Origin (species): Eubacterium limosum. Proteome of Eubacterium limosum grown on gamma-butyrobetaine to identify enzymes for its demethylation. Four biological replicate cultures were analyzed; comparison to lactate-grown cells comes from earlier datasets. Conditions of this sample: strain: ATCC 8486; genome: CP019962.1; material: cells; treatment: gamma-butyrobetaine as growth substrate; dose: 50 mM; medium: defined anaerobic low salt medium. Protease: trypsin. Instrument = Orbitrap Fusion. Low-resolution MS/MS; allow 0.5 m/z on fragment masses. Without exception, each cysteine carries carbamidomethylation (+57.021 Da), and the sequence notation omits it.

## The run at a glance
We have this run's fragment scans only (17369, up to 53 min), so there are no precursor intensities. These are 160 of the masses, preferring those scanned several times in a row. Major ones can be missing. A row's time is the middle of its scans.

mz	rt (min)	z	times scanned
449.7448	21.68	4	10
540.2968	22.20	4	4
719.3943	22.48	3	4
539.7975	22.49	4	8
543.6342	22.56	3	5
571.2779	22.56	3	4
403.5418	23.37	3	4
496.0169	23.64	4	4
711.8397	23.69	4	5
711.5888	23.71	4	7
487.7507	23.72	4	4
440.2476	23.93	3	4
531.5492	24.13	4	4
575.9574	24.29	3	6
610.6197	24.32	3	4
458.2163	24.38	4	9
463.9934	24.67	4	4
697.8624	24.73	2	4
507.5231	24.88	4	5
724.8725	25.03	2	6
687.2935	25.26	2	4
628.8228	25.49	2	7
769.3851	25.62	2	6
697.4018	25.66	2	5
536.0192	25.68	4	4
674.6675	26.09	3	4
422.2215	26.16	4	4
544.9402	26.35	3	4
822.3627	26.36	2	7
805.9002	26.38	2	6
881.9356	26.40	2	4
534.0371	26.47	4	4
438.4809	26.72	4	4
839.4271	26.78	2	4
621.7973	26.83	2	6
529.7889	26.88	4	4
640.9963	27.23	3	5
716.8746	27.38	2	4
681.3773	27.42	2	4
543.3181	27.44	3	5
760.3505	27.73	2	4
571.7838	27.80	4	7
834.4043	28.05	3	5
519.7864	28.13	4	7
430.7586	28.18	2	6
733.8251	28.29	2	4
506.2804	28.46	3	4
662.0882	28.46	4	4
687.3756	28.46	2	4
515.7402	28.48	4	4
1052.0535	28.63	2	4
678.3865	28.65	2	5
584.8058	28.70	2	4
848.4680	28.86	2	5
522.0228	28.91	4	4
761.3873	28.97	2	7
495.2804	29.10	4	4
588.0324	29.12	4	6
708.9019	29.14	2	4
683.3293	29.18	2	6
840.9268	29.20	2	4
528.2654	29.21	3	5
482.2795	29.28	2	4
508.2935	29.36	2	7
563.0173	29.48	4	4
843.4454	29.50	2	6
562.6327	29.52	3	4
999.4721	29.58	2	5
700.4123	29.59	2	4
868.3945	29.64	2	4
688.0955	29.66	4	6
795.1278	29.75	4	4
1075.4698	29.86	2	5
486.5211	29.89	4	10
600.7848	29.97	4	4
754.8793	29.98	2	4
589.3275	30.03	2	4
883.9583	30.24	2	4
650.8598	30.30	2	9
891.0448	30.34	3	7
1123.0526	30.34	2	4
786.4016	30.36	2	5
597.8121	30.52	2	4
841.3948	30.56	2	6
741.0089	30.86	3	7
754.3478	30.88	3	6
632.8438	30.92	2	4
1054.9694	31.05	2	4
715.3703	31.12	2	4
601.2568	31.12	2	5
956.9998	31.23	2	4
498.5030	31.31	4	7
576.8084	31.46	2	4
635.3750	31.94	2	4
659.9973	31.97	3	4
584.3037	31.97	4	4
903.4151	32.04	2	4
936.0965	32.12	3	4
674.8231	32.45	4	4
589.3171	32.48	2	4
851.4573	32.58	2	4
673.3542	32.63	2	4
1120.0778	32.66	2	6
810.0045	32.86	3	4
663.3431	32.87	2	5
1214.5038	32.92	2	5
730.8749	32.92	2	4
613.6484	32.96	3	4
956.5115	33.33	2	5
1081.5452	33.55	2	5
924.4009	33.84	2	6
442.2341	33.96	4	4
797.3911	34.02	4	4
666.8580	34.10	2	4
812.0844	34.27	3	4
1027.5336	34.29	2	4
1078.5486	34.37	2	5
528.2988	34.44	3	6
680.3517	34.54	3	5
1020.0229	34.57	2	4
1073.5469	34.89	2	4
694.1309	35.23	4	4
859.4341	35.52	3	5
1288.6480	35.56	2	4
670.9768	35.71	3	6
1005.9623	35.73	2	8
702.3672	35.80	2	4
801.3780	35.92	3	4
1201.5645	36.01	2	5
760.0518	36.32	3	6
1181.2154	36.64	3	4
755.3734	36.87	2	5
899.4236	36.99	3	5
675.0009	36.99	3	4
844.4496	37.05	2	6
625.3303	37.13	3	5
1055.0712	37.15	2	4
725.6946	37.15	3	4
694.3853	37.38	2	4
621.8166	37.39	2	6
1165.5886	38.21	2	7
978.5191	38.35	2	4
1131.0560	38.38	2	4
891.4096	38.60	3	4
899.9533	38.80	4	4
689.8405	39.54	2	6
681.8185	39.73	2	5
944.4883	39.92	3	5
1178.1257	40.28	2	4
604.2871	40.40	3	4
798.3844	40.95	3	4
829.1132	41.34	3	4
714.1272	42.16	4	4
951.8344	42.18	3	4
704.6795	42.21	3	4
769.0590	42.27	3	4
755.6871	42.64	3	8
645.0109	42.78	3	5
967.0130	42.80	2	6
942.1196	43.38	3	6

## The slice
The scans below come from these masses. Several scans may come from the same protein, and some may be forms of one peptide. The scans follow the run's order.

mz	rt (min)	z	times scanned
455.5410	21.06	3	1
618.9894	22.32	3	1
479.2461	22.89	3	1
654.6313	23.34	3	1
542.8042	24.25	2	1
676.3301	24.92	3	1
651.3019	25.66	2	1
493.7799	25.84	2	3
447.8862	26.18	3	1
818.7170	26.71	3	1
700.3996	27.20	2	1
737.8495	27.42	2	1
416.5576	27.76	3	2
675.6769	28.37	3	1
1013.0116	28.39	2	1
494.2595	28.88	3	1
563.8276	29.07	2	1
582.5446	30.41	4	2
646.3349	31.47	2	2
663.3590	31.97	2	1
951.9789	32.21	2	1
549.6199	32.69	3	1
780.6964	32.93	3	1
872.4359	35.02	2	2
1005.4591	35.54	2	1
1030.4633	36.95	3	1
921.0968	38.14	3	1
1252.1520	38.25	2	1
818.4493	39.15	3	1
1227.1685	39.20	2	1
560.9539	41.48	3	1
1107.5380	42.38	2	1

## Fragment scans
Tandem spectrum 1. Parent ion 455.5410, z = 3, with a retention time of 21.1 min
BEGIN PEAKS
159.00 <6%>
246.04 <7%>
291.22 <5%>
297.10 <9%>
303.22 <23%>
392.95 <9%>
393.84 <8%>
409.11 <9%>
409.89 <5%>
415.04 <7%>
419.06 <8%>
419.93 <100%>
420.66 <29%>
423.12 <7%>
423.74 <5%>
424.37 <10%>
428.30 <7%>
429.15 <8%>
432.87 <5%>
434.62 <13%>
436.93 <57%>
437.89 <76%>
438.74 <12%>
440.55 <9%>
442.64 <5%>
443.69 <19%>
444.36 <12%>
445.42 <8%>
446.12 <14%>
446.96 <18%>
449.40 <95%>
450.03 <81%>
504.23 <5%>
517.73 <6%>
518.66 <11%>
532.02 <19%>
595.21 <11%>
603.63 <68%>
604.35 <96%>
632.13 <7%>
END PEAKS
Fragment assignments:
y2 +AR	246.04
y3 +G	303.22
y9^2	517.73
y11^2 +GD	603.63
y12^3 +T	436.93
b2 +GT	159.00
b10^2	532.02
Assignment: GTGDKPDDEFGAR [secure]
Source protein: Adenylosuccinate synthetase (purA, A0AAC9QTB4)

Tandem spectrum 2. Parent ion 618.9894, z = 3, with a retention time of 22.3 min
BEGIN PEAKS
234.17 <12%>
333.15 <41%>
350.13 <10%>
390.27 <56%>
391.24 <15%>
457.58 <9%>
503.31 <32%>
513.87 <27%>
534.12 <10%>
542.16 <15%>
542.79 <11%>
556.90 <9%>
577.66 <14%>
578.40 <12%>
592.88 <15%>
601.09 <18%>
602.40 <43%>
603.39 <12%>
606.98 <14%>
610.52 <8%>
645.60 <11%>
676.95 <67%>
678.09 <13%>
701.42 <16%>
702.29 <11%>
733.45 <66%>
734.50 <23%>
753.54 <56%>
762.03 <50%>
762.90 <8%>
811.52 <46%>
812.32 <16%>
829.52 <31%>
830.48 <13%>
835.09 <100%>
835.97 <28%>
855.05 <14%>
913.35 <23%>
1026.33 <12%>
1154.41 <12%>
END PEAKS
Fragment assignments:
y2 +SK	234.17
y3 +V	333.15
y4 +G	390.27
y5 +I	503.31
y6 +V	602.40
y7 +V	701.42
y9 +GA	829.52
y13^2	645.60
y15^2 +SE	753.54
y16^2 +Y	835.09
b3 +DAY	350.13
b8	913.35
b9 +L	1026.33
b9^2	513.87
b10^2 +G	542.16
b11 +A	1154.41
b11^2	577.66
b13^2 +VV	676.95
b14^2 +I	733.45
b15^2 +G	762.03
b16^2 +V	811.52
b17^2 +S	855.05
y4+i	391.24
y6+i	603.39
y9+i	830.48
Assignment: DAYSEFEALGAVVIGVSK [secure]
Source protein: thioredoxin-dependent peroxiredoxin (bcp, A0AAC9QU84)

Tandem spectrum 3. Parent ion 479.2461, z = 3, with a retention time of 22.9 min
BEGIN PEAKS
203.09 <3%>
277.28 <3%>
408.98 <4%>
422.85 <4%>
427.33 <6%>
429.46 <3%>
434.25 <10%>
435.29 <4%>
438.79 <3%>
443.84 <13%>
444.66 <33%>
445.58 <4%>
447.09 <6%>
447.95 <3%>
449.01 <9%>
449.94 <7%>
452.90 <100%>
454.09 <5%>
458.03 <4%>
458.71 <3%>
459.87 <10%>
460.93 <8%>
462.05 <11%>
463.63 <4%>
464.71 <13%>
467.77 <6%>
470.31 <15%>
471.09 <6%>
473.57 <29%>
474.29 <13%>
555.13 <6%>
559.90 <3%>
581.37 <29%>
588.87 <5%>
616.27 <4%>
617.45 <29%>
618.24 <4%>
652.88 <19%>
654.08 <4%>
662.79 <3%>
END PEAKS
Fragment assignments:
y9^2	459.87
y11^2 +SI	559.90
y12^2 +D	617.45
y13^2 +A	652.88
b2 +MA	203.09
b9-H2O^2	444.66
Assignment: MADSIAESTGAVKR [probable]
Source protein: ABC transporter substrate-binding protein (B2M23_01030, A0AAC9QRG6)

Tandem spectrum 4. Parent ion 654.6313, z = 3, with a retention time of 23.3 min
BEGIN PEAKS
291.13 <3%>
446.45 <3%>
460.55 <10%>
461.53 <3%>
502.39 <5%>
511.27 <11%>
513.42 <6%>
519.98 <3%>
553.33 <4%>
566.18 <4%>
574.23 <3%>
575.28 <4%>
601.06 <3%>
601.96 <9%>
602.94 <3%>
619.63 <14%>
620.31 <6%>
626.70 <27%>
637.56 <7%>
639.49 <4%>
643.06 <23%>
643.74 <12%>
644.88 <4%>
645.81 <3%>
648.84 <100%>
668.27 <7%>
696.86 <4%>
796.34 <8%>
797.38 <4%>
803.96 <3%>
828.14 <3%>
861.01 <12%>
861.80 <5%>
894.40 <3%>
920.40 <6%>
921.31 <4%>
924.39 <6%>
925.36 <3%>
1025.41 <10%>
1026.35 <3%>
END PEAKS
Fragment assignments:
y3 +SGK	291.13
y5 +FD	553.33
y6 +D	668.27
y7 +Q	796.34
y8 +Q	924.39
y9 +T	1025.41
y9^2	513.42
y11^2 +NV	619.63
y14^2 +ACH	803.96
y15^2 +N	861.01
b8-NH3	920.40
b8-H2O^2 or b8-NH3^2	460.55
prec-H2O^3	648.84
y7+i	797.38
b8-NH3+i	921.31
y8+i	925.36
y9+i	1026.35
Assignment: QLNACHNVTQQDFDSGK [secure]
Source protein: ABC transporter substrate-binding protein (B2M23_01030, A0AAC9QRG6)

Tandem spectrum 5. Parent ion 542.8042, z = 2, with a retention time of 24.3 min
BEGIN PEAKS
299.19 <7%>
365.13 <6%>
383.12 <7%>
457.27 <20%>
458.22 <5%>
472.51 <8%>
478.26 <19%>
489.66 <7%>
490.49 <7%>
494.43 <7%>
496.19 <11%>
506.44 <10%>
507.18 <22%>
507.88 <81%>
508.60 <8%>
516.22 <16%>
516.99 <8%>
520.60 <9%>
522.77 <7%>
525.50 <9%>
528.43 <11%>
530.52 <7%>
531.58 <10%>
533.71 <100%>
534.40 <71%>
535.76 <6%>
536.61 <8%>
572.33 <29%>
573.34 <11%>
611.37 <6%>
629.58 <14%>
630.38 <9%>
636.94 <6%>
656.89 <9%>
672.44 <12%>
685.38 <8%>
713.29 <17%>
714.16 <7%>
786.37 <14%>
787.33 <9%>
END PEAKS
Fragment assignments:
y4	457.27
y5 +D	572.33
y6 +I	685.38
y7 +T	786.37
b3 +QAV	299.19
b4-NH3	383.12
b5-NH3	496.19
b6-NH3	611.37
prec-H2O^2	533.71
y4+i	458.22
y5+i	573.34
y7+i	787.33
Assignment: QAVTIDPNVK [probable]
Source protein: Imidazoleglycerol-phosphate dehydratase (hisB, A0AAC9QSD8)

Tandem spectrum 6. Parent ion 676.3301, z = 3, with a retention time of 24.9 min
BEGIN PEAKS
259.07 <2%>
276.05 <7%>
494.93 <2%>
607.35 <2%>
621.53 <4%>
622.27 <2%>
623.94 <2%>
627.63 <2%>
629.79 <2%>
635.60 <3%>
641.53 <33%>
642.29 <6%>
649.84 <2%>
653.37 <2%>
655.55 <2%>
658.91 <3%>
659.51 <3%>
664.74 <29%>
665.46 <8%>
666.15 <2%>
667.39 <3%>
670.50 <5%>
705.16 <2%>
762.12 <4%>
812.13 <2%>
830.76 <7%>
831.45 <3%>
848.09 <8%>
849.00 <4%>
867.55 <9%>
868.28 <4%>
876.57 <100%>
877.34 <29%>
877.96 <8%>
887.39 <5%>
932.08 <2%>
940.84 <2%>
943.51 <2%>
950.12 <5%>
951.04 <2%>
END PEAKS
Fragment assignments:
y8	943.51
y14^2	762.12
y16^2 +GD	848.09
y17^2 +G	876.57
b2 +FQ	276.05
b17^2 or y17-H2O^2	867.55
prec-H2O^3	670.50
Assignment: FQGGDNAGHTVINEHGVFK [probable]
Source protein: Adenylosuccinate synthetase (purA, A0AAC9QTB4)

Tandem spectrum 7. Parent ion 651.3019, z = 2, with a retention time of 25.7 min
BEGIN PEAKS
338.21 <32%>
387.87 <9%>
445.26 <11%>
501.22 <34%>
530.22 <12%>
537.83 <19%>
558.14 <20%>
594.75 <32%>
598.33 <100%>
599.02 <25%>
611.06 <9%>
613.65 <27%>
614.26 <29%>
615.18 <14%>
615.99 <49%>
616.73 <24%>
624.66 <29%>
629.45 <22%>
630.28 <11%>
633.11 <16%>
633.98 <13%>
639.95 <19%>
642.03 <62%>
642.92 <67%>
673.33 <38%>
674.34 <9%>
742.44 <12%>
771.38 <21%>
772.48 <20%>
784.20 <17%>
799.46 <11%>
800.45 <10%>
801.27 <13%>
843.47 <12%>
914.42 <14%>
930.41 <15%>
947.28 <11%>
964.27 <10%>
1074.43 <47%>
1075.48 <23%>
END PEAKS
Fragment assignments:
y2 +YR	338.21
y3 +Y	501.22
y4 +L	614.26
y5 +Q	742.44
y6 +G	799.46
y7 +D	914.42
y8 +C	1074.43
y8^2	537.83
y9^2 +N	594.75
b7	801.27
b8 +Y	964.27
b8-NH3	947.28
prec-H2O^2	642.03
y4+i	615.18
y8+i	1075.48
Assignment: INCDGQLYYR [secure]
Source protein: Citrate synthase (B2M23_17935, A0A1H0MUU0)

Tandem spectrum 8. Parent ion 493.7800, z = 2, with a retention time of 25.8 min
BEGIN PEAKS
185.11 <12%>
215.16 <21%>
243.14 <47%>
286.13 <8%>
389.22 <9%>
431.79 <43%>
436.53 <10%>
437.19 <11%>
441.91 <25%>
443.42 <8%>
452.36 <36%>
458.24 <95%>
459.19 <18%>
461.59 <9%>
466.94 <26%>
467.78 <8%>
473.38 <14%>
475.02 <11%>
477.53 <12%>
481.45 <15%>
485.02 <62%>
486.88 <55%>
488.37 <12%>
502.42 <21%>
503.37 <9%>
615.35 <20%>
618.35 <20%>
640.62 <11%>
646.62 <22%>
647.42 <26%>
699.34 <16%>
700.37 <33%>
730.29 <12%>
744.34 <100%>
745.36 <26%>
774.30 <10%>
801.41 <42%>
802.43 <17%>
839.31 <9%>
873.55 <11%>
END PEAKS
Fragment assignments:
y4	389.22
y5 +L	502.42
y6 +L	615.35
y7 +E	744.34
y8 +E	873.55
y8^2	437.19
b2 +IE	243.14
a2	215.16
prec-H2O^2	485.02
y5+i	503.37
y7+i	745.36
Assignment: IEELLNAGK [secure]
Source protein: Citrate synthase (B2M23_17935, A0A1H0MUU0)

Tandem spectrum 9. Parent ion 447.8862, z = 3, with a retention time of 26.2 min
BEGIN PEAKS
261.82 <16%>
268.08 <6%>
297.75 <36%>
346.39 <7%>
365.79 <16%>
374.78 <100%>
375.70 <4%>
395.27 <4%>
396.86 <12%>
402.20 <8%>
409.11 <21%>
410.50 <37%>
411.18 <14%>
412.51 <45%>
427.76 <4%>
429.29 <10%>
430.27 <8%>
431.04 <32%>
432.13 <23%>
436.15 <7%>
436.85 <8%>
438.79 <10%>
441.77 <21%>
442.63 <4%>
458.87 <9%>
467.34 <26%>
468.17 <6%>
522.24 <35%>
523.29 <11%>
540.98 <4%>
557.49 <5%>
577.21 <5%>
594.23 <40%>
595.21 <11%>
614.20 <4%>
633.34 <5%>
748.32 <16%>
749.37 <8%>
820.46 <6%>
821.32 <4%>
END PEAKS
Fragment assignments:
y3 +FDK	409.11
y4 +L	522.24
y4^2	261.82
y6 +PE	748.32
y6^2	374.78
y9^2 +HID	557.49
y10^2 +N	614.20
b5	594.23
b5^2	297.75
b6^2 +P	346.39
b7^2 +E	411.18
b8^2 +L	467.34
b9^2 +F	540.98
y5-H2O	633.34
b5-NH3	577.21
y6-H2O^2 or y9-H2O^3	365.79
prec-H2O^3	441.77
y4+i	523.29
b5+i	595.21
y6+i	749.37
Assignment: NNHIDPELFDK [secure]
Source protein: Citrate synthase (B2M23_17935, A0A1H0MUU0)

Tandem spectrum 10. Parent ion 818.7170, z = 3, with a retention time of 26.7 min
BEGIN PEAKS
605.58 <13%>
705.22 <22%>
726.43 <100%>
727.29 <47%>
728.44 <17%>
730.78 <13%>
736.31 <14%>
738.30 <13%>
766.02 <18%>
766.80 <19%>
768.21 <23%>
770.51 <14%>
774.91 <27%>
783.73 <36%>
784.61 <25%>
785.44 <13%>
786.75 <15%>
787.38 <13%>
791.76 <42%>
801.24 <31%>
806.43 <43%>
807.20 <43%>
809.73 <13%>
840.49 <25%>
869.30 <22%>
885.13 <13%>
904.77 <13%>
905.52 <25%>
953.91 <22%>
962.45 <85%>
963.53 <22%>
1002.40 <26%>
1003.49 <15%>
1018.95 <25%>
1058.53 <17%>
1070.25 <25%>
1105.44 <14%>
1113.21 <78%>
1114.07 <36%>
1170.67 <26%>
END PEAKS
Fragment assignments:
y6	768.21
y7 +T	869.30
y12^2	726.43
y13^2 +D	783.73
y14^2 +I	840.49
y15^2 +E	904.77
y16^2 +D	962.45
y17^2 +L	1018.95
y19^2 +ST	1113.21
y20^2 +D	1170.67
b9	1002.40
b9+i	1003.49
Assignment: IDSTLDEIDPDNKQTYDQNTK at M+1 [secure]
Source protein: ABC transporter substrate-binding protein (B2M23_01030, A0AAC9QRG6)

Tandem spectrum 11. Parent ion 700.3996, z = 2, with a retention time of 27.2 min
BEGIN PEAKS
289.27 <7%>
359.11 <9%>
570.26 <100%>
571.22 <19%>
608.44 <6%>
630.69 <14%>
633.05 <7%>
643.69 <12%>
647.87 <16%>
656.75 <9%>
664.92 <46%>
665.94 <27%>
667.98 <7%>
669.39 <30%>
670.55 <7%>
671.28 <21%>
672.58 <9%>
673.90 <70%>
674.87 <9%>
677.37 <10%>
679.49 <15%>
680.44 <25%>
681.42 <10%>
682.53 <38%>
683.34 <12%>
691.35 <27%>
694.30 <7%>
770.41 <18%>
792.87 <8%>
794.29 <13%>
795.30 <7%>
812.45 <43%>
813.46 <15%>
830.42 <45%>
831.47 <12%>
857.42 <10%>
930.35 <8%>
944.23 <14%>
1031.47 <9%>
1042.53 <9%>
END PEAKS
Fragment assignments:
y2 +NR	289.27
y5 +PAI	570.26
y6 +V	669.39
y7 +T	770.41
y8 +S	857.42
y10 +SS	1031.47
y12^2 +IA	608.44
b9	830.42
b9-H2O	812.45
prec-H2O^2	691.35
y5+i	571.22
y6+i	670.55
b9-H2O+i	813.46
b9+i	831.47
Assignment: IAIASSSTVPAINR [secure]
Source protein: Uncharacterized protein (B2M23_20240, A0AAC9W540)

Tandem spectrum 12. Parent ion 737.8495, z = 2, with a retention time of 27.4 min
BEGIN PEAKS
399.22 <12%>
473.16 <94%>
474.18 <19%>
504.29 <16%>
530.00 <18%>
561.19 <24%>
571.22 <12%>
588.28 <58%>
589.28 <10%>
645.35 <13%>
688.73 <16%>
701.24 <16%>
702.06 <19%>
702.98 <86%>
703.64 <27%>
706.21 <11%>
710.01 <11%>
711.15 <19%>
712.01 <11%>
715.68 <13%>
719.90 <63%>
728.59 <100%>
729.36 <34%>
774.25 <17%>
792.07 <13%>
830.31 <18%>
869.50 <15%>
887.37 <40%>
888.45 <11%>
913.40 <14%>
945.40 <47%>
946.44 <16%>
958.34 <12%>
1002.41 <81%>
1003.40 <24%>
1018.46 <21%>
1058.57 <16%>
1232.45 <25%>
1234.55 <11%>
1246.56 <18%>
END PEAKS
Fragment assignments:
y4	473.16
y5 +D	588.28
y6 +I	701.24
y7 +E	830.31
y8 +D	945.40
y9 +L	1058.57
y11 +ST	1246.56
b6	645.35
b7 +E	774.25
b8 +I	887.37
b9 +D	1002.41
b4-H2O	399.22
y5-NH3 or y10-H2O^2	571.22
prec-H2O^2	728.59
y4+i	474.18
y5+i	589.28
b8+i	888.45
y8+i	946.44
b9+i	1003.40
Assignment: IDSTLDEIDPDNK [secure]
Source protein: ABC transporter substrate-binding protein (B2M23_01030, A0AAC9QRG6)

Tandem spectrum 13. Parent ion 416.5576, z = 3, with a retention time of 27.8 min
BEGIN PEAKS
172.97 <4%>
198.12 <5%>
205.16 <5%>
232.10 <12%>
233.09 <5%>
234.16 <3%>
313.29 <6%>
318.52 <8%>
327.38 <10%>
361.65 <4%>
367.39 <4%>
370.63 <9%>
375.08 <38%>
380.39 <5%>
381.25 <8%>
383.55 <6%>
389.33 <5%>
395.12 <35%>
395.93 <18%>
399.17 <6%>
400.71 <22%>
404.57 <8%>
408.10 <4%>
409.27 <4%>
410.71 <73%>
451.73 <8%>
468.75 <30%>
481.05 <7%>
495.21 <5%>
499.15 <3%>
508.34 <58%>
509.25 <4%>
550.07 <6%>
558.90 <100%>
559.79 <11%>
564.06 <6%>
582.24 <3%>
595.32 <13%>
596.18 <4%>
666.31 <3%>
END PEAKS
Fragment assignments:
y2 +GR	232.10
y3 +Y	395.12
y5 +SL	595.32
y6 +A	666.31
y8^2 +HV	451.73
y10^2 +TI	558.90
b5	582.24
b6^2 +A	327.38
b7^2 +S	370.63
a2	205.16
y4 or y9^2	508.34
prec-H2O^3	410.71
y5+i	596.18
Assignment: MTIHVASLYGR [secure]
Source protein: Imidazoleglycerol-phosphate dehydratase (hisB, A0AAC9QSD8)

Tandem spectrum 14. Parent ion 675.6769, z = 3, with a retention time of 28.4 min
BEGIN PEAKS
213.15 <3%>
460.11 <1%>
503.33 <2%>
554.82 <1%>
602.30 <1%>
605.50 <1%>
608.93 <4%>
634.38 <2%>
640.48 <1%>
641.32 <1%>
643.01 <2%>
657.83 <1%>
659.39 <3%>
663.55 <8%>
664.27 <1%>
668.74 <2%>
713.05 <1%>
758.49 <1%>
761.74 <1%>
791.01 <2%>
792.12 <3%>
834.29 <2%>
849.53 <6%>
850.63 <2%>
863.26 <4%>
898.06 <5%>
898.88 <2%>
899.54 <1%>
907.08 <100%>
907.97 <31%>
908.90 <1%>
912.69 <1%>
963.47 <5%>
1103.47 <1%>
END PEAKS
Fragment assignments:
y7	659.39
y15^2	792.12
y16^2 +D	849.53
y17^2 +D	907.08
y18^2 +I	963.47
b2 +VI	213.15
b11^2	634.38
y17-H2O^2	898.06
Assignment: VIDDNDIHTEDVGVGSIVK [secure]
Source protein: Transcription elongation factor GreA (greA, A0AAC9QTA2)

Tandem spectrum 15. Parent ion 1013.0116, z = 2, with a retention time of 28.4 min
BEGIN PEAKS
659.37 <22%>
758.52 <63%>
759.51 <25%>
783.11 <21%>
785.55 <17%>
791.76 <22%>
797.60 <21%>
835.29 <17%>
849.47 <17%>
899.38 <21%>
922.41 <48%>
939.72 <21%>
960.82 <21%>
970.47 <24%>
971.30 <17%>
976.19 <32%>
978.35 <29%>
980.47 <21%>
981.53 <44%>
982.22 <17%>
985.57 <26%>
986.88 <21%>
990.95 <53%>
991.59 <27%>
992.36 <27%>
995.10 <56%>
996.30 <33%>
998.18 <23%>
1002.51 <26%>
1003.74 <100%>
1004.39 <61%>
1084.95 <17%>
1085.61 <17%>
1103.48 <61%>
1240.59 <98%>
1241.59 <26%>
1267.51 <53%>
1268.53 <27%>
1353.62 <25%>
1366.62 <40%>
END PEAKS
Fragment assignments:
y7	659.37
y8 +V	758.52
y10 +ED	1002.51
y11 +T	1103.48
y12 +H	1240.59
y13 +I	1353.62
y16^2 +DND	849.47
b8	922.41
b11 +TED	1267.51
b12 +V	1366.62
prec-H2O^2	1003.74
y8+i	759.51
y12+i	1241.59
b11+i	1268.53
Assignment: VIDDNDIHTEDVGVGSIVK [secure]
Source protein: Transcription elongation factor GreA (greA, A0AAC9QTA2)

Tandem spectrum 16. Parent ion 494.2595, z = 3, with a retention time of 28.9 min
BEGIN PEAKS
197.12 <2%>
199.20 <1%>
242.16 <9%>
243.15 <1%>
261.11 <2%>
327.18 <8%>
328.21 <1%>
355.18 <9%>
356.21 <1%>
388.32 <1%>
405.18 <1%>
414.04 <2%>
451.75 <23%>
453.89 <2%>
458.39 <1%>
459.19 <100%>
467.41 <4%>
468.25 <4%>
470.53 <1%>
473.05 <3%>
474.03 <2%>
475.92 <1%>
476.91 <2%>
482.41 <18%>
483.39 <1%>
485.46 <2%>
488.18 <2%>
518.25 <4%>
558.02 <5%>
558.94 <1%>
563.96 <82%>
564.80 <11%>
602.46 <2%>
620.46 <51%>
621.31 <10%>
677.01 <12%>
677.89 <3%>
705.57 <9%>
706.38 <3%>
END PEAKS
Fragment assignments:
y9^2	482.41
y10^2 +Y	563.96
y11^2 +I	620.46
y12^2 +L	677.01
y12^3	451.75
y13^2 +G	705.57
b3 +AGL	242.16
b4 +I	355.18
b5 +Y	518.25
a4	327.18
b4+i	356.21
Assignment: AGLIYGMGHAIYSK [secure]
Source protein: Citrate synthase (B2M23_17935, A0A1H0MUU0)

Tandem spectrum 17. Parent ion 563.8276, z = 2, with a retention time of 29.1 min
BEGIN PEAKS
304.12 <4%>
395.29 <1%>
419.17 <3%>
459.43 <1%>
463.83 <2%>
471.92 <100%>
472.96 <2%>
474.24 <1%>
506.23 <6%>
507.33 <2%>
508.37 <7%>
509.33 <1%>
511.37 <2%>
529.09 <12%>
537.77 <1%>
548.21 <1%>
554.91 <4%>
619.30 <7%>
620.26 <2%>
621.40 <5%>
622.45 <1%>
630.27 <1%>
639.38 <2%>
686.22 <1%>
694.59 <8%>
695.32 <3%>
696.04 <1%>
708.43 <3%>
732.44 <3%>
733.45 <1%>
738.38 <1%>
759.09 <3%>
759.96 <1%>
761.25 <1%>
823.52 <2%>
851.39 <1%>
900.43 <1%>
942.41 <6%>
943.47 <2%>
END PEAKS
Fragment assignments:
y2 +ER	304.12
y3 +D	419.17
y4 +S	506.23
y5 +I	619.30
y6 +I	732.44
y8 +PL	942.41
y8^2	471.92
b5	508.37
b6 +I	621.40
b7 +S	708.43
b8 +D	823.52
prec-H2O^2	554.91
b5+i	509.33
y5+i	620.26
b6+i	622.45
y6+i	733.45
y8+i	943.47
Assignment: LAPLIISDER [secure]
Source protein: Citrate synthase (B2M23_17935, A0A1H0MUU0)

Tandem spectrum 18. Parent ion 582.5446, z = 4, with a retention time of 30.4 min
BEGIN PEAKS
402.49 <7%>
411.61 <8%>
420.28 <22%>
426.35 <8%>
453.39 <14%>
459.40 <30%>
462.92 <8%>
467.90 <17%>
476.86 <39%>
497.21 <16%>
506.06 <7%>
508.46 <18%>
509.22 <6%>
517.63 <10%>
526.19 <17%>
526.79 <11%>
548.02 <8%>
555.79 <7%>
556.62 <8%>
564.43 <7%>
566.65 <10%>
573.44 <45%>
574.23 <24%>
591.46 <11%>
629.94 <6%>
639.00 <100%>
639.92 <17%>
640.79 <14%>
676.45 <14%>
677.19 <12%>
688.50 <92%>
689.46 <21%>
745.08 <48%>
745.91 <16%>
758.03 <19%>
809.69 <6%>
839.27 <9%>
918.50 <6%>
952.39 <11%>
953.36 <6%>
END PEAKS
Fragment assignments:
y10^2	573.44
y11^2 +M	639.00
y11^3	426.35
y12^2 +V	688.50
y12^3	459.40
y13^2 +L	745.08
y13^3	497.21
y14^2 +E	809.69
b7	839.27
b7^2	420.28
b8 +L	952.39
b8^2	476.86
b9^2 +V	526.19
y11-H2O^2	629.94
b8+i	953.36
Assignment: TDHLNEELVMTQEGLDNLKK [probable]
Source protein: Transcription elongation factor GreA (greA, A0AAC9QTA2)

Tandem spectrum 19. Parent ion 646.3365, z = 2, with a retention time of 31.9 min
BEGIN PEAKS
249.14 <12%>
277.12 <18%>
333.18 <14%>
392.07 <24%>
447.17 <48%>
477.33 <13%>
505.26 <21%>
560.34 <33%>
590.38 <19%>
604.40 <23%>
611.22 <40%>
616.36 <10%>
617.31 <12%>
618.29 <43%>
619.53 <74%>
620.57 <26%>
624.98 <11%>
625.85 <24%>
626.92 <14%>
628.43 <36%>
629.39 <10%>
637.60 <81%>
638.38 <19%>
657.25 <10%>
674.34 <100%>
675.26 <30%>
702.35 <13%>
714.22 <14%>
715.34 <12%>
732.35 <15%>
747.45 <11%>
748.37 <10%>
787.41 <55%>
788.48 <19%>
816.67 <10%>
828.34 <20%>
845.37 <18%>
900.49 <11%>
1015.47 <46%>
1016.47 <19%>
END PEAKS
Fragment assignments:
y3 +SAR	333.18
y4 +N	447.17
y5 +L	560.34
y6 +N	674.34
y7 +L	787.41
y8 +L	900.49
y9 +D	1015.47
b2 +FE	277.12
b3 +D	392.07
b4 +L	505.26
b5 +L	618.29
b6 +N	732.35
b7 +L	845.37
b7-NH3	828.34
a2	249.14
prec-H2O^2	637.60
y6+i	675.26
y7+i	788.48
y9+i	1016.47
Assignment: FEDLLNLNSAR [secure]
Source protein: Adenylosuccinate synthetase (purA, A0AAC9QTB4)

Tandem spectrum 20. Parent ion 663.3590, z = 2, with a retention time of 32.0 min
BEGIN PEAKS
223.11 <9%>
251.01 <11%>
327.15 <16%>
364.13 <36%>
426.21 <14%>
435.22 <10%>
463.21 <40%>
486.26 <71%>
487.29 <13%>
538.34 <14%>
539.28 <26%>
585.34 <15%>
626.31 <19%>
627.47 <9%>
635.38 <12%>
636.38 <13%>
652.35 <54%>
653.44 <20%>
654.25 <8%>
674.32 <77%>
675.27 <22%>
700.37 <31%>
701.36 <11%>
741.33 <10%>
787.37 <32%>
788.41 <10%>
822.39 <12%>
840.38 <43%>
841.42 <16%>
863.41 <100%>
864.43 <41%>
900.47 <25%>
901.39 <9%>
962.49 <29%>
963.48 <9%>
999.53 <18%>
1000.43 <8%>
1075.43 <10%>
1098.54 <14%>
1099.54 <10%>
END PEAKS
Fragment assignments:
y4	486.26
y5 +V	585.34
y6 +D	700.37
y7 +Y	863.41
y8 +V	962.49
y9^2 +L	538.34
b2 +SY	251.01
b3 +L	364.13
b4 +V	463.21
b5 +Y	626.31
b6 +D	741.33
b7 +V	840.38
b7-H2O	822.39
a2	223.11
a4	435.22
y4+i	487.29
b5+i	627.47
y6+i	701.36
b7+i	841.42
y7+i	864.43
y8+i	963.48
Assignment: SYLVYDVPLTR [secure]
Source protein: Imidazoleglycerol-phosphate dehydratase (hisB, A0AAC9QSD8)

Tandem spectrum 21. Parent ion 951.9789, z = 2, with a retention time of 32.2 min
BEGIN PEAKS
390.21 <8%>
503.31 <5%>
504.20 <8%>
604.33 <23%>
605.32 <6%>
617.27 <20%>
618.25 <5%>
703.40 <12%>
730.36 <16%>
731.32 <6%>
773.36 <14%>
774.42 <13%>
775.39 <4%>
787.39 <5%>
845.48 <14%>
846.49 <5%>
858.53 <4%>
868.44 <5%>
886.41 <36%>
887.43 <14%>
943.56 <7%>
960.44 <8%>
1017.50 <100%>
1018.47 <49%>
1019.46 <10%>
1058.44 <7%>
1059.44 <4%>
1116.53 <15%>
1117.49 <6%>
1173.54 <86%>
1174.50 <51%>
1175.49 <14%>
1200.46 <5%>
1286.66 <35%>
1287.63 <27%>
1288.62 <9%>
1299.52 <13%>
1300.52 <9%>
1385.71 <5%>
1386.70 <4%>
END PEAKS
Fragment assignments:
y4	390.21
y5 +L	503.31
y6 +T	604.33
y7 +V	703.40
y8 +A	774.42
y9 +A	845.48
y10 +D	960.44
y11 +G	1017.50
y12 +V	1116.53
y13 +G	1173.54
y14 +I	1286.66
y15 +V	1385.71
y16^2 +C	773.36
b8-NH3	868.44
y6+i	605.32
y8+i	775.39
y9+i	846.49
y11+i	1018.47
y12+i	1117.49
y13+i	1174.50
y14+i	1287.63
y15+i	1386.70
Assignment: INECVIGVGDAAVTLGGEK at M+1 [probable]
Source protein: Acetyl-CoA decarbonylase/synthase complex subunit delta (acsD, A0AAC9QTQ6)

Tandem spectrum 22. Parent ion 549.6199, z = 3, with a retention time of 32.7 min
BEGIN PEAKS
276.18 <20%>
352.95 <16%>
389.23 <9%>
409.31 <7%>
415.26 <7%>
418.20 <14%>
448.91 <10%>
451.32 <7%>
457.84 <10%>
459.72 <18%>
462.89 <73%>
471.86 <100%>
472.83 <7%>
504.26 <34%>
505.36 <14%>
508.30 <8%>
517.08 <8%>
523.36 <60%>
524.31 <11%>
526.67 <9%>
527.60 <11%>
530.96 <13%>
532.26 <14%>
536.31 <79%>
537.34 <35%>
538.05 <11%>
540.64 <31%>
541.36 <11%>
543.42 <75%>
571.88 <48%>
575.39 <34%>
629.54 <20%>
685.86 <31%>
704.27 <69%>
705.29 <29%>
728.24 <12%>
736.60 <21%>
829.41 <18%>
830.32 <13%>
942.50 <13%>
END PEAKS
Fragment assignments: no ion series assigned
Assignment: unknown

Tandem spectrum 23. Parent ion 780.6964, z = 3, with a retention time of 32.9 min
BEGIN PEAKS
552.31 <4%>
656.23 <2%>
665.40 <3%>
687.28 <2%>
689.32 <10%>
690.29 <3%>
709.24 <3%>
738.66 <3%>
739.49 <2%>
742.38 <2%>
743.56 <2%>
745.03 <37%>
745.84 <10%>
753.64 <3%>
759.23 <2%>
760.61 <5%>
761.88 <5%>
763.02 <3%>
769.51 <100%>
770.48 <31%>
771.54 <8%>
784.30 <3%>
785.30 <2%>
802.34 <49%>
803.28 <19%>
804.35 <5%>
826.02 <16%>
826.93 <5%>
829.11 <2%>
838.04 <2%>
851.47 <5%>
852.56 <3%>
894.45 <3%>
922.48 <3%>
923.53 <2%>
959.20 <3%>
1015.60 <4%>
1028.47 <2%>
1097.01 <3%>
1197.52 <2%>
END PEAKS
Fragment assignments: no ion series assigned
Assignment: none found

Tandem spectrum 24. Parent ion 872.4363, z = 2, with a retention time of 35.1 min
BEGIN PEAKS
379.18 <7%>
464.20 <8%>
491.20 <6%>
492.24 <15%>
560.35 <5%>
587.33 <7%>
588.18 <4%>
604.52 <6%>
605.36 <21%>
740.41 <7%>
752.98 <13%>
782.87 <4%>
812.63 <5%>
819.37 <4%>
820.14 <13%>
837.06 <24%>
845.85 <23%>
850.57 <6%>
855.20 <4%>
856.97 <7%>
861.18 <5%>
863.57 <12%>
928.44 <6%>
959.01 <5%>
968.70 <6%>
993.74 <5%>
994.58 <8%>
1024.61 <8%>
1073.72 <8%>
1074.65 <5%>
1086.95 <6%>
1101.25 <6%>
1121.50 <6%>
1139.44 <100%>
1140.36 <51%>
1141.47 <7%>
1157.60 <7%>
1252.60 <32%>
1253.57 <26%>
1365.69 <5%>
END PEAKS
Fragment assignments:
y4	491.20
y5 +L	604.52
y9	1024.61
y10 +N[Deamidated]	1139.44
y11 +I	1252.60
y12 +L	1365.69
y13^2 +N	740.41
b3 +YTN	379.18
b4 +L	492.24
b5 +I	605.36
y10-H2O	1121.50
a4	464.20
prec-H2O^2	863.57
y10+i	1140.36
Assignment: YTNLIN[Deamidated]GFDTLALCK [secure]
Source protein: Adenylosuccinate synthetase (purA, A0AAC9QTB4)

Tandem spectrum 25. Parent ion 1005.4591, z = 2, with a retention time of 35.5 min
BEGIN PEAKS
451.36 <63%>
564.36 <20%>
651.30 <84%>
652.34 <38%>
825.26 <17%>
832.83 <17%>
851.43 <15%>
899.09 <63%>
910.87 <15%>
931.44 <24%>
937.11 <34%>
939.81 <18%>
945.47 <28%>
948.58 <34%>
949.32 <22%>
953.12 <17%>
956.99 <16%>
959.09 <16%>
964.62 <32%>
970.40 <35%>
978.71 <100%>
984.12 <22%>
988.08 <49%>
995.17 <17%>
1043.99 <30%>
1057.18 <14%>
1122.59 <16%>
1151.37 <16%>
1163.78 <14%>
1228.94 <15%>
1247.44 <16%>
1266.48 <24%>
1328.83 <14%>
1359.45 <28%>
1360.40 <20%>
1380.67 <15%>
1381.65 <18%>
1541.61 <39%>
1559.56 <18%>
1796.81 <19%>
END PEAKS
Fragment assignments:
y3 +YLR	451.36
y4 +I	564.36
y5 +S	651.30
y9	1151.37
y10 +D	1266.48
y11 +N	1380.67
y14 +N[Deamidated]DW	1796.81
y14^2	899.09
y15^2 +V	948.58
b8	988.08
b11 +EEI	1359.45
b13 +SI	1559.56
b8-H2O	970.40
b13-H2O	1541.61
y5+i	652.34
b11+i	1360.40
Assignment: NVN[Deamidated]DWNDEEEISIYLR [uncertain]; alternatively NVNDWN[Deamidated]DEEEISIYLR [uncertain]
These differ only in where the modification sits.
Source protein: Citrate synthase (B2M23_17935, A0A1H0MUU0)

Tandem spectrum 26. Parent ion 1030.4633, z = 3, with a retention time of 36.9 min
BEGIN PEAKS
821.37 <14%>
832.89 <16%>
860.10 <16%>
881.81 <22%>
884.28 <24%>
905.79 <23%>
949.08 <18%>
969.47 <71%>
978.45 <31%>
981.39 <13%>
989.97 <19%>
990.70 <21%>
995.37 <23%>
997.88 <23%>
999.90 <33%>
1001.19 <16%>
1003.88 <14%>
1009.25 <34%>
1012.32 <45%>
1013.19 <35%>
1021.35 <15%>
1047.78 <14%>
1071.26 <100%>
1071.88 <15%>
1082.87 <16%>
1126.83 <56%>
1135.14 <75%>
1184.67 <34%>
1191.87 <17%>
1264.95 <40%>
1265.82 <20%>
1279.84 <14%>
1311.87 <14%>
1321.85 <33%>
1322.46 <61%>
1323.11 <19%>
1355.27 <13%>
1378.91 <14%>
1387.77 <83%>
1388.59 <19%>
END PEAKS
Fragment assignments:
y7	884.28
y19^2	1071.26
y20^2 +Q	1135.14
y21^2 +V	1184.67
y22^2 +C	1264.95
y23^2 +D	1322.46
y25^3 +MM	969.47
b7	821.37
b18^2 or y8-H2O	981.39
y24^2 or y12	1387.77
Assignment: IAMMDCVQPVVEETVAGMEDEHDLDQK [probable]
Source protein: ABC transporter substrate-binding protein (B2M23_01030, A0AAC9QRG6)

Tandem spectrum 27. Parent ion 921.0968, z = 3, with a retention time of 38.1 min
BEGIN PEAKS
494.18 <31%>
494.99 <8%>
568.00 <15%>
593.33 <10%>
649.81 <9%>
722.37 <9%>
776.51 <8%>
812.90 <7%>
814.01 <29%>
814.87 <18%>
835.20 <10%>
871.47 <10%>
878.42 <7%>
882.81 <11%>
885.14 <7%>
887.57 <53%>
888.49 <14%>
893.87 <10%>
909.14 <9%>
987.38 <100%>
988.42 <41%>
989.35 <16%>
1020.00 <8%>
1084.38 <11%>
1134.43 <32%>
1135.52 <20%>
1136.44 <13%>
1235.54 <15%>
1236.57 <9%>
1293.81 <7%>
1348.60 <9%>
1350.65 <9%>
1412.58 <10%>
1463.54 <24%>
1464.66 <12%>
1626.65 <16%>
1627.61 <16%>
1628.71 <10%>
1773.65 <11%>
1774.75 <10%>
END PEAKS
Fragment assignments:
y8	987.38
y8^2	494.18
y9 +F	1134.43
y11 +DY	1412.58
y13^2 +VI	812.90
y17^2	1020.00
y18^2 +E	1084.38
b5	593.33
b6 +E	722.37
b7 +L	835.20
b11	1235.54
b12 +I	1348.60
b13 +D	1463.54
b14 +Y	1626.65
b14^2	814.01
b15 +F	1773.65
b15^2	887.57
b22^2	1293.81
b15-H2O^2	878.42
y8+i	988.42
y9+i	1135.52
b11+i	1236.57
b13+i	1464.66
b14+i	1627.61
b15+i	1774.75
Assignment: VCVAYELDGEVIDYFPNTEELER at M+1 [probable]
Source protein: Adenylosuccinate synthetase (purA, A0AAC9QTB4)

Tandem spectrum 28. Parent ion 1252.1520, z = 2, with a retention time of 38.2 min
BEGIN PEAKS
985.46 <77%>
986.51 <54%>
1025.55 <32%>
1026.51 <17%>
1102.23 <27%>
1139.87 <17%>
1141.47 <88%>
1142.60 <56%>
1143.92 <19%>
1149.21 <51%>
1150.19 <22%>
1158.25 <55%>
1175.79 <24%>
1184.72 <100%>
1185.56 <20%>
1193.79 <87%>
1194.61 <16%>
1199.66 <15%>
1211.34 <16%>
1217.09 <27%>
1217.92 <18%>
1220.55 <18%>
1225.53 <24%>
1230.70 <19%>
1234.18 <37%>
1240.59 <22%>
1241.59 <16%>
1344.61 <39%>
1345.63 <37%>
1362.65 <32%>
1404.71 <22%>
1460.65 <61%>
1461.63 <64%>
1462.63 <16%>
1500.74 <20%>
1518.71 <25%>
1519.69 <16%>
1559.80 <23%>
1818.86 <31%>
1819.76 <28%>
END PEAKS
Fragment assignments:
y9	985.46
y11 +GV	1141.47
y12 +V	1240.59
y14 +GY	1460.65
y15 +V	1559.80
y18 +GTT	1818.86
b13	1362.65
b15 +GV	1518.71
b22^2	1158.25
b23^2 +A	1193.79
b10-H2O	1025.55
b13-H2O	1344.61
b15-H2O	1500.74
y9+i	986.51
b10-H2O+i	1026.51
y11+i	1142.60
y12+i	1241.59
b13-H2O+i	1345.63
y14+i	1461.63
b15+i	1519.69
y18+i	1819.76
Assignment: TIEELVGTTVGYVGVGPDREELAV [probable]
Source protein: Adenylosuccinate synthetase (purA, A0AAC9QTB4)

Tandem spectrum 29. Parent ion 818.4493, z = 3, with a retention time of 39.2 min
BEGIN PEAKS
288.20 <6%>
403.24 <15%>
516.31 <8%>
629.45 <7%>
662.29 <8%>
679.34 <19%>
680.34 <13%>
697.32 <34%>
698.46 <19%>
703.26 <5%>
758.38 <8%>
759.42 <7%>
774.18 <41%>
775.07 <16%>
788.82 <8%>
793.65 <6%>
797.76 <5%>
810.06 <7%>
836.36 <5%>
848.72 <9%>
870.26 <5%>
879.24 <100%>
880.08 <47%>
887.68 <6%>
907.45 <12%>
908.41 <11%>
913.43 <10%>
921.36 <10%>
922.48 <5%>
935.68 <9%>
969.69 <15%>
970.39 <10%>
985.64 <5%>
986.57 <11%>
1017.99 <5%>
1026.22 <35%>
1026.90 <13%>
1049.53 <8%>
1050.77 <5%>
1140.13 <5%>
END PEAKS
Fragment assignments:
y2 +IR	288.20
y3 +D	403.24
y4 +L	516.31
y5 +I	629.45
y6 +E	758.38
y7 +Y	921.36
y8 +Q	1049.53
y13^2	774.18
y15^2 +PI	879.24
y16^2 +I	935.68
b7	697.32
b9 +PI	907.45
b16^2	848.72
b17^2 +E	913.43
b18^2 +I	969.69
b19^2 +L	1026.22
b7-H2O	679.34
y18-H2O^2 or y18-NH3^2	1026.90
b7+i	698.46
y7+i	922.48
Assignment: VGQVVTIPIPDGEVQYEILDIR [secure]
Source protein: Transcription elongation factor GreA (greA, A0AAC9QTA2)

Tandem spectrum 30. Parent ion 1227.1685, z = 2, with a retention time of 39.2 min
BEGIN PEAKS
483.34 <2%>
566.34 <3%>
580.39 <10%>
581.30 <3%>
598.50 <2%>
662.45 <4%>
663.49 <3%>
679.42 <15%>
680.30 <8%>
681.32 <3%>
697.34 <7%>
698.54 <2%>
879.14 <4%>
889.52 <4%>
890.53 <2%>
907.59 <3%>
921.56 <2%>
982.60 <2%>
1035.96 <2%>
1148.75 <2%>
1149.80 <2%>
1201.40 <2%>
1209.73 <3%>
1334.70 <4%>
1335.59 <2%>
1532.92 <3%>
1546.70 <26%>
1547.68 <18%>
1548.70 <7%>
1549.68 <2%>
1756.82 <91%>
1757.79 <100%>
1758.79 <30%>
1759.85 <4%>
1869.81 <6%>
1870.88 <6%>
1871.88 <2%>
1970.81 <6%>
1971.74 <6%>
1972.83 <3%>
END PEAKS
The same neutral mass as scan 29, in a different charge state and at about the same time. The peaks in common include scan 29's b7, b9, y7 and y15^2.
Fragment assignments:
y7	921.56
y11	1334.70
y13 +PD	1546.70
y15 +PI	1756.82
y15^2	879.14
y16 +I	1869.81
y17 +T	1970.81
b5	483.34
b7 +TI	697.34
b9 +PI	907.59
b15	1532.92
b6-H2O	566.34
b7-H2O	679.42
b9-H2O	889.52
b7+i	698.54
y11+i	1335.59
y13+i	1547.68
y15+i	1757.79
y16+i	1870.88
y17+i	1971.74
Assignment: VGQVVTIPIPDGEVQYEILDIR [probable]
Source protein: Transcription elongation factor GreA (greA, A0AAC9QTA2)

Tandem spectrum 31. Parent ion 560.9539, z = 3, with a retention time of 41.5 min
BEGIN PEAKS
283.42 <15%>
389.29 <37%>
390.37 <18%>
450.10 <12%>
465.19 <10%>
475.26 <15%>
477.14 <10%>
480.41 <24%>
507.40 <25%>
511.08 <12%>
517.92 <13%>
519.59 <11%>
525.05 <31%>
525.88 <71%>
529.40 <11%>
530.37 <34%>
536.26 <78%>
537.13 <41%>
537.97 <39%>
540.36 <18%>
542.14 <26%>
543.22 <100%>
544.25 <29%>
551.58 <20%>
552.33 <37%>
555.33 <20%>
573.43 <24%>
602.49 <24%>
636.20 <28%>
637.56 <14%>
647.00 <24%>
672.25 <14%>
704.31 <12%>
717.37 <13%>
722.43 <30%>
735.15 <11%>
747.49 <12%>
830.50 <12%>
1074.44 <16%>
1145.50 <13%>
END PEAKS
Fragment assignments:
y3 +DVR	389.29
y4 +F	536.26
y6 +DA	722.43
y9^2 +DLE	540.36
y12^2 +ELF	735.15
b5	602.49
b6 +D	717.37
b7 +L	830.50
b8^2 +E	480.41
b9 +D	1074.44
b10 +A	1145.50
b10^2	573.43
b11^2 +F	647.00
b12^2 or y6-H2O	704.31
prec-H2O^3	555.33
Assignment: VLELFDLEDAFDVR [secure]
Source protein: Uncharacterized protein (B2M23_20240, A0AAC9W540)

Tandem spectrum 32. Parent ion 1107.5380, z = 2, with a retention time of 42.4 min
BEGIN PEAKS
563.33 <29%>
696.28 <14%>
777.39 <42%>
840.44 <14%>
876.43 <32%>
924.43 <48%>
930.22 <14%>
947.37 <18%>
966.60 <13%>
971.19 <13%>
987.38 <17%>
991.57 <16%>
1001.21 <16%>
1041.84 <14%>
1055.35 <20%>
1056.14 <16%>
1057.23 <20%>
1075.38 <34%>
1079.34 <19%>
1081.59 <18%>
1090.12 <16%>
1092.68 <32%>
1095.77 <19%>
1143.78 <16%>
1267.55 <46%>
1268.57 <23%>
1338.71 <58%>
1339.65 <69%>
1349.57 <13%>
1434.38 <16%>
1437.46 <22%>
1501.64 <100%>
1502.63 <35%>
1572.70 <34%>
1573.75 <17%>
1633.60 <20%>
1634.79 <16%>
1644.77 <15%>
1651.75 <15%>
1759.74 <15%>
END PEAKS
Fragment assignments:
y5	563.33
y7 +TI	777.39
y8 +F	924.43
y11 +DEV	1267.55
y12 +A	1338.71
y13 +Y	1501.64
y14 +A	1572.70
y18^2	1001.21
b8	876.43
b9 +A	947.37
b13	1437.46
b15 +TI	1651.75
b7-NH3	696.28
b9-NH3	930.22
y11+i	1268.57
y13+i	1502.63
y14+i	1573.75
Assignment: VNIEDAAYADEVFTILMGDK [probable]
Source protein: DNA gyrase subunit B (gyrB, A0AAC9QRW3)

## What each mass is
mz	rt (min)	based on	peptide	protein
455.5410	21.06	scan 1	GTGDKPDDEFGAR	purA
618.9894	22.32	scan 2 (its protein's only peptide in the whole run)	DAYSEFEALGAVVIGVSK	bcp (rests on one peptide)
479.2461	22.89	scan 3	MADSIAESTGAVKR	ABC transporter substrate-binding protein (A0AAC9QRG6)
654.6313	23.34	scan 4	QLNACHNVTQQDFDSGK	ABC transporter substrate-binding protein (A0AAC9QRG6)
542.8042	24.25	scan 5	QAVTIDPNVK	hisB
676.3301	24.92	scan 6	FQGGDNAGHTVINEHGVFK	purA
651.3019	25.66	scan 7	INCDGQLYYR	Citrate synthase (A0A1H0MUU0)
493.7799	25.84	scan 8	IEELLNAGK	Citrate synthase (A0A1H0MUU0)
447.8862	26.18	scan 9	NNHIDPELFDK	Citrate synthase (A0A1H0MUU0)
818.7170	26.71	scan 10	IDSTLDEIDPDNKQTYDQNTK at M+1	ABC transporter substrate-binding protein (A0AAC9QRG6)
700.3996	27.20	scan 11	IAIASSSTVPAINR	Uncharacterized protein (A0AAC9W540)
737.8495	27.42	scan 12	IDSTLDEIDPDNK	ABC transporter substrate-binding protein (A0AAC9QRG6)
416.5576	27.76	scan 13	MTIHVASLYGR	hisB
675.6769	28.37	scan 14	VIDDNDIHTEDVGVGSIVK	greA
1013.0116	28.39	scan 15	VIDDNDIHTEDVGVGSIVK	greA
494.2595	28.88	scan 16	AGLIYGMGHAIYSK	Citrate synthase (A0A1H0MUU0)
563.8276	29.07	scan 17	LAPLIISDER	Citrate synthase (A0A1H0MUU0)
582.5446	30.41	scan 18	TDHLNEELVMTQEGLDNLKK	greA
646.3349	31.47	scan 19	FEDLLNLNSAR	purA
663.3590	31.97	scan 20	SYLVYDVPLTR	hisB
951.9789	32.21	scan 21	INECVIGVGDAAVTLGGEK at M+1	acsD
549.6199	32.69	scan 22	no label	-
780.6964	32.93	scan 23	no label	-
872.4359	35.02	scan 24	YTNLIN[Deamidated]GFDTLALCK	purA
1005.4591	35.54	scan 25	NVN[Deamidated]DWNDEEEISIYLR (site uncertain)	Citrate synthase (A0A1H0MUU0)
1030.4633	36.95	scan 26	IAMMDCVQPVVEETVAGMEDEHDLDQK	ABC transporter substrate-binding protein (A0AAC9QRG6)
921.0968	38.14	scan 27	VCVAYELDGEVIDYFPNTEELER at M+1	purA
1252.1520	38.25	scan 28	TIEELVGTTVGYVGVGPDREELAV	purA
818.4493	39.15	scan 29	VGQVVTIPIPDGEVQYEILDIR	greA
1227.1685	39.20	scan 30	VGQVVTIPIPDGEVQYEILDIR	greA
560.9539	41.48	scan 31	VLELFDLEDAFDVR	Uncharacterized protein (A0AAC9W540)
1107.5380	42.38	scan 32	VNIEDAAYADEVFTILMGDK	gyrB

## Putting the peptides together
- Scans 1, 6, 19, 24, 27 and 28: 6 peptides of Adenylosuccinate synthetase (purA, A0AAC9QTB4). These scans cover residues 33-51, 144-154, 287-299, 316-330, 342-364 and 398-421 of its 421 residues.
- Scans 3, 4, 10, 12 and 26: 5 peptides of ABC transporter substrate-binding protein (B2M23_01030, A0AAC9QRG6). These scans cover residues 117-143, 173-193 and 280-310 of its 328 residues.
- Scans 5, 13 and 20: 3 peptides of Imidazoleglycerol-phosphate dehydratase (hisB, A0AAC9QSD8). These scans cover residues 113-123, 147-157 and 176-185 of its 195 residues.
- Scans 7, 8, 9, 16, 17 and 25: 6 peptides of Citrate synthase (B2M23_17935, A0A1H0MUU0). These scans cover residues 22-32, 68-77, 297-312, 323-336, 370-379 and 424-432 of its 453 residues.
- Scans 11 and 31: 2 peptides of Uncharacterized protein (B2M23_20240, A0AAC9W540). These scans cover residues 107-134 of its 218 residues.
- Scans 14, 15, 18, 29 and 30: 3 peptides of Transcription elongation factor GreA (greA, A0AAC9QTA2). These scans cover residues 2-21, 79-97 and 139-160 of its 161 residues.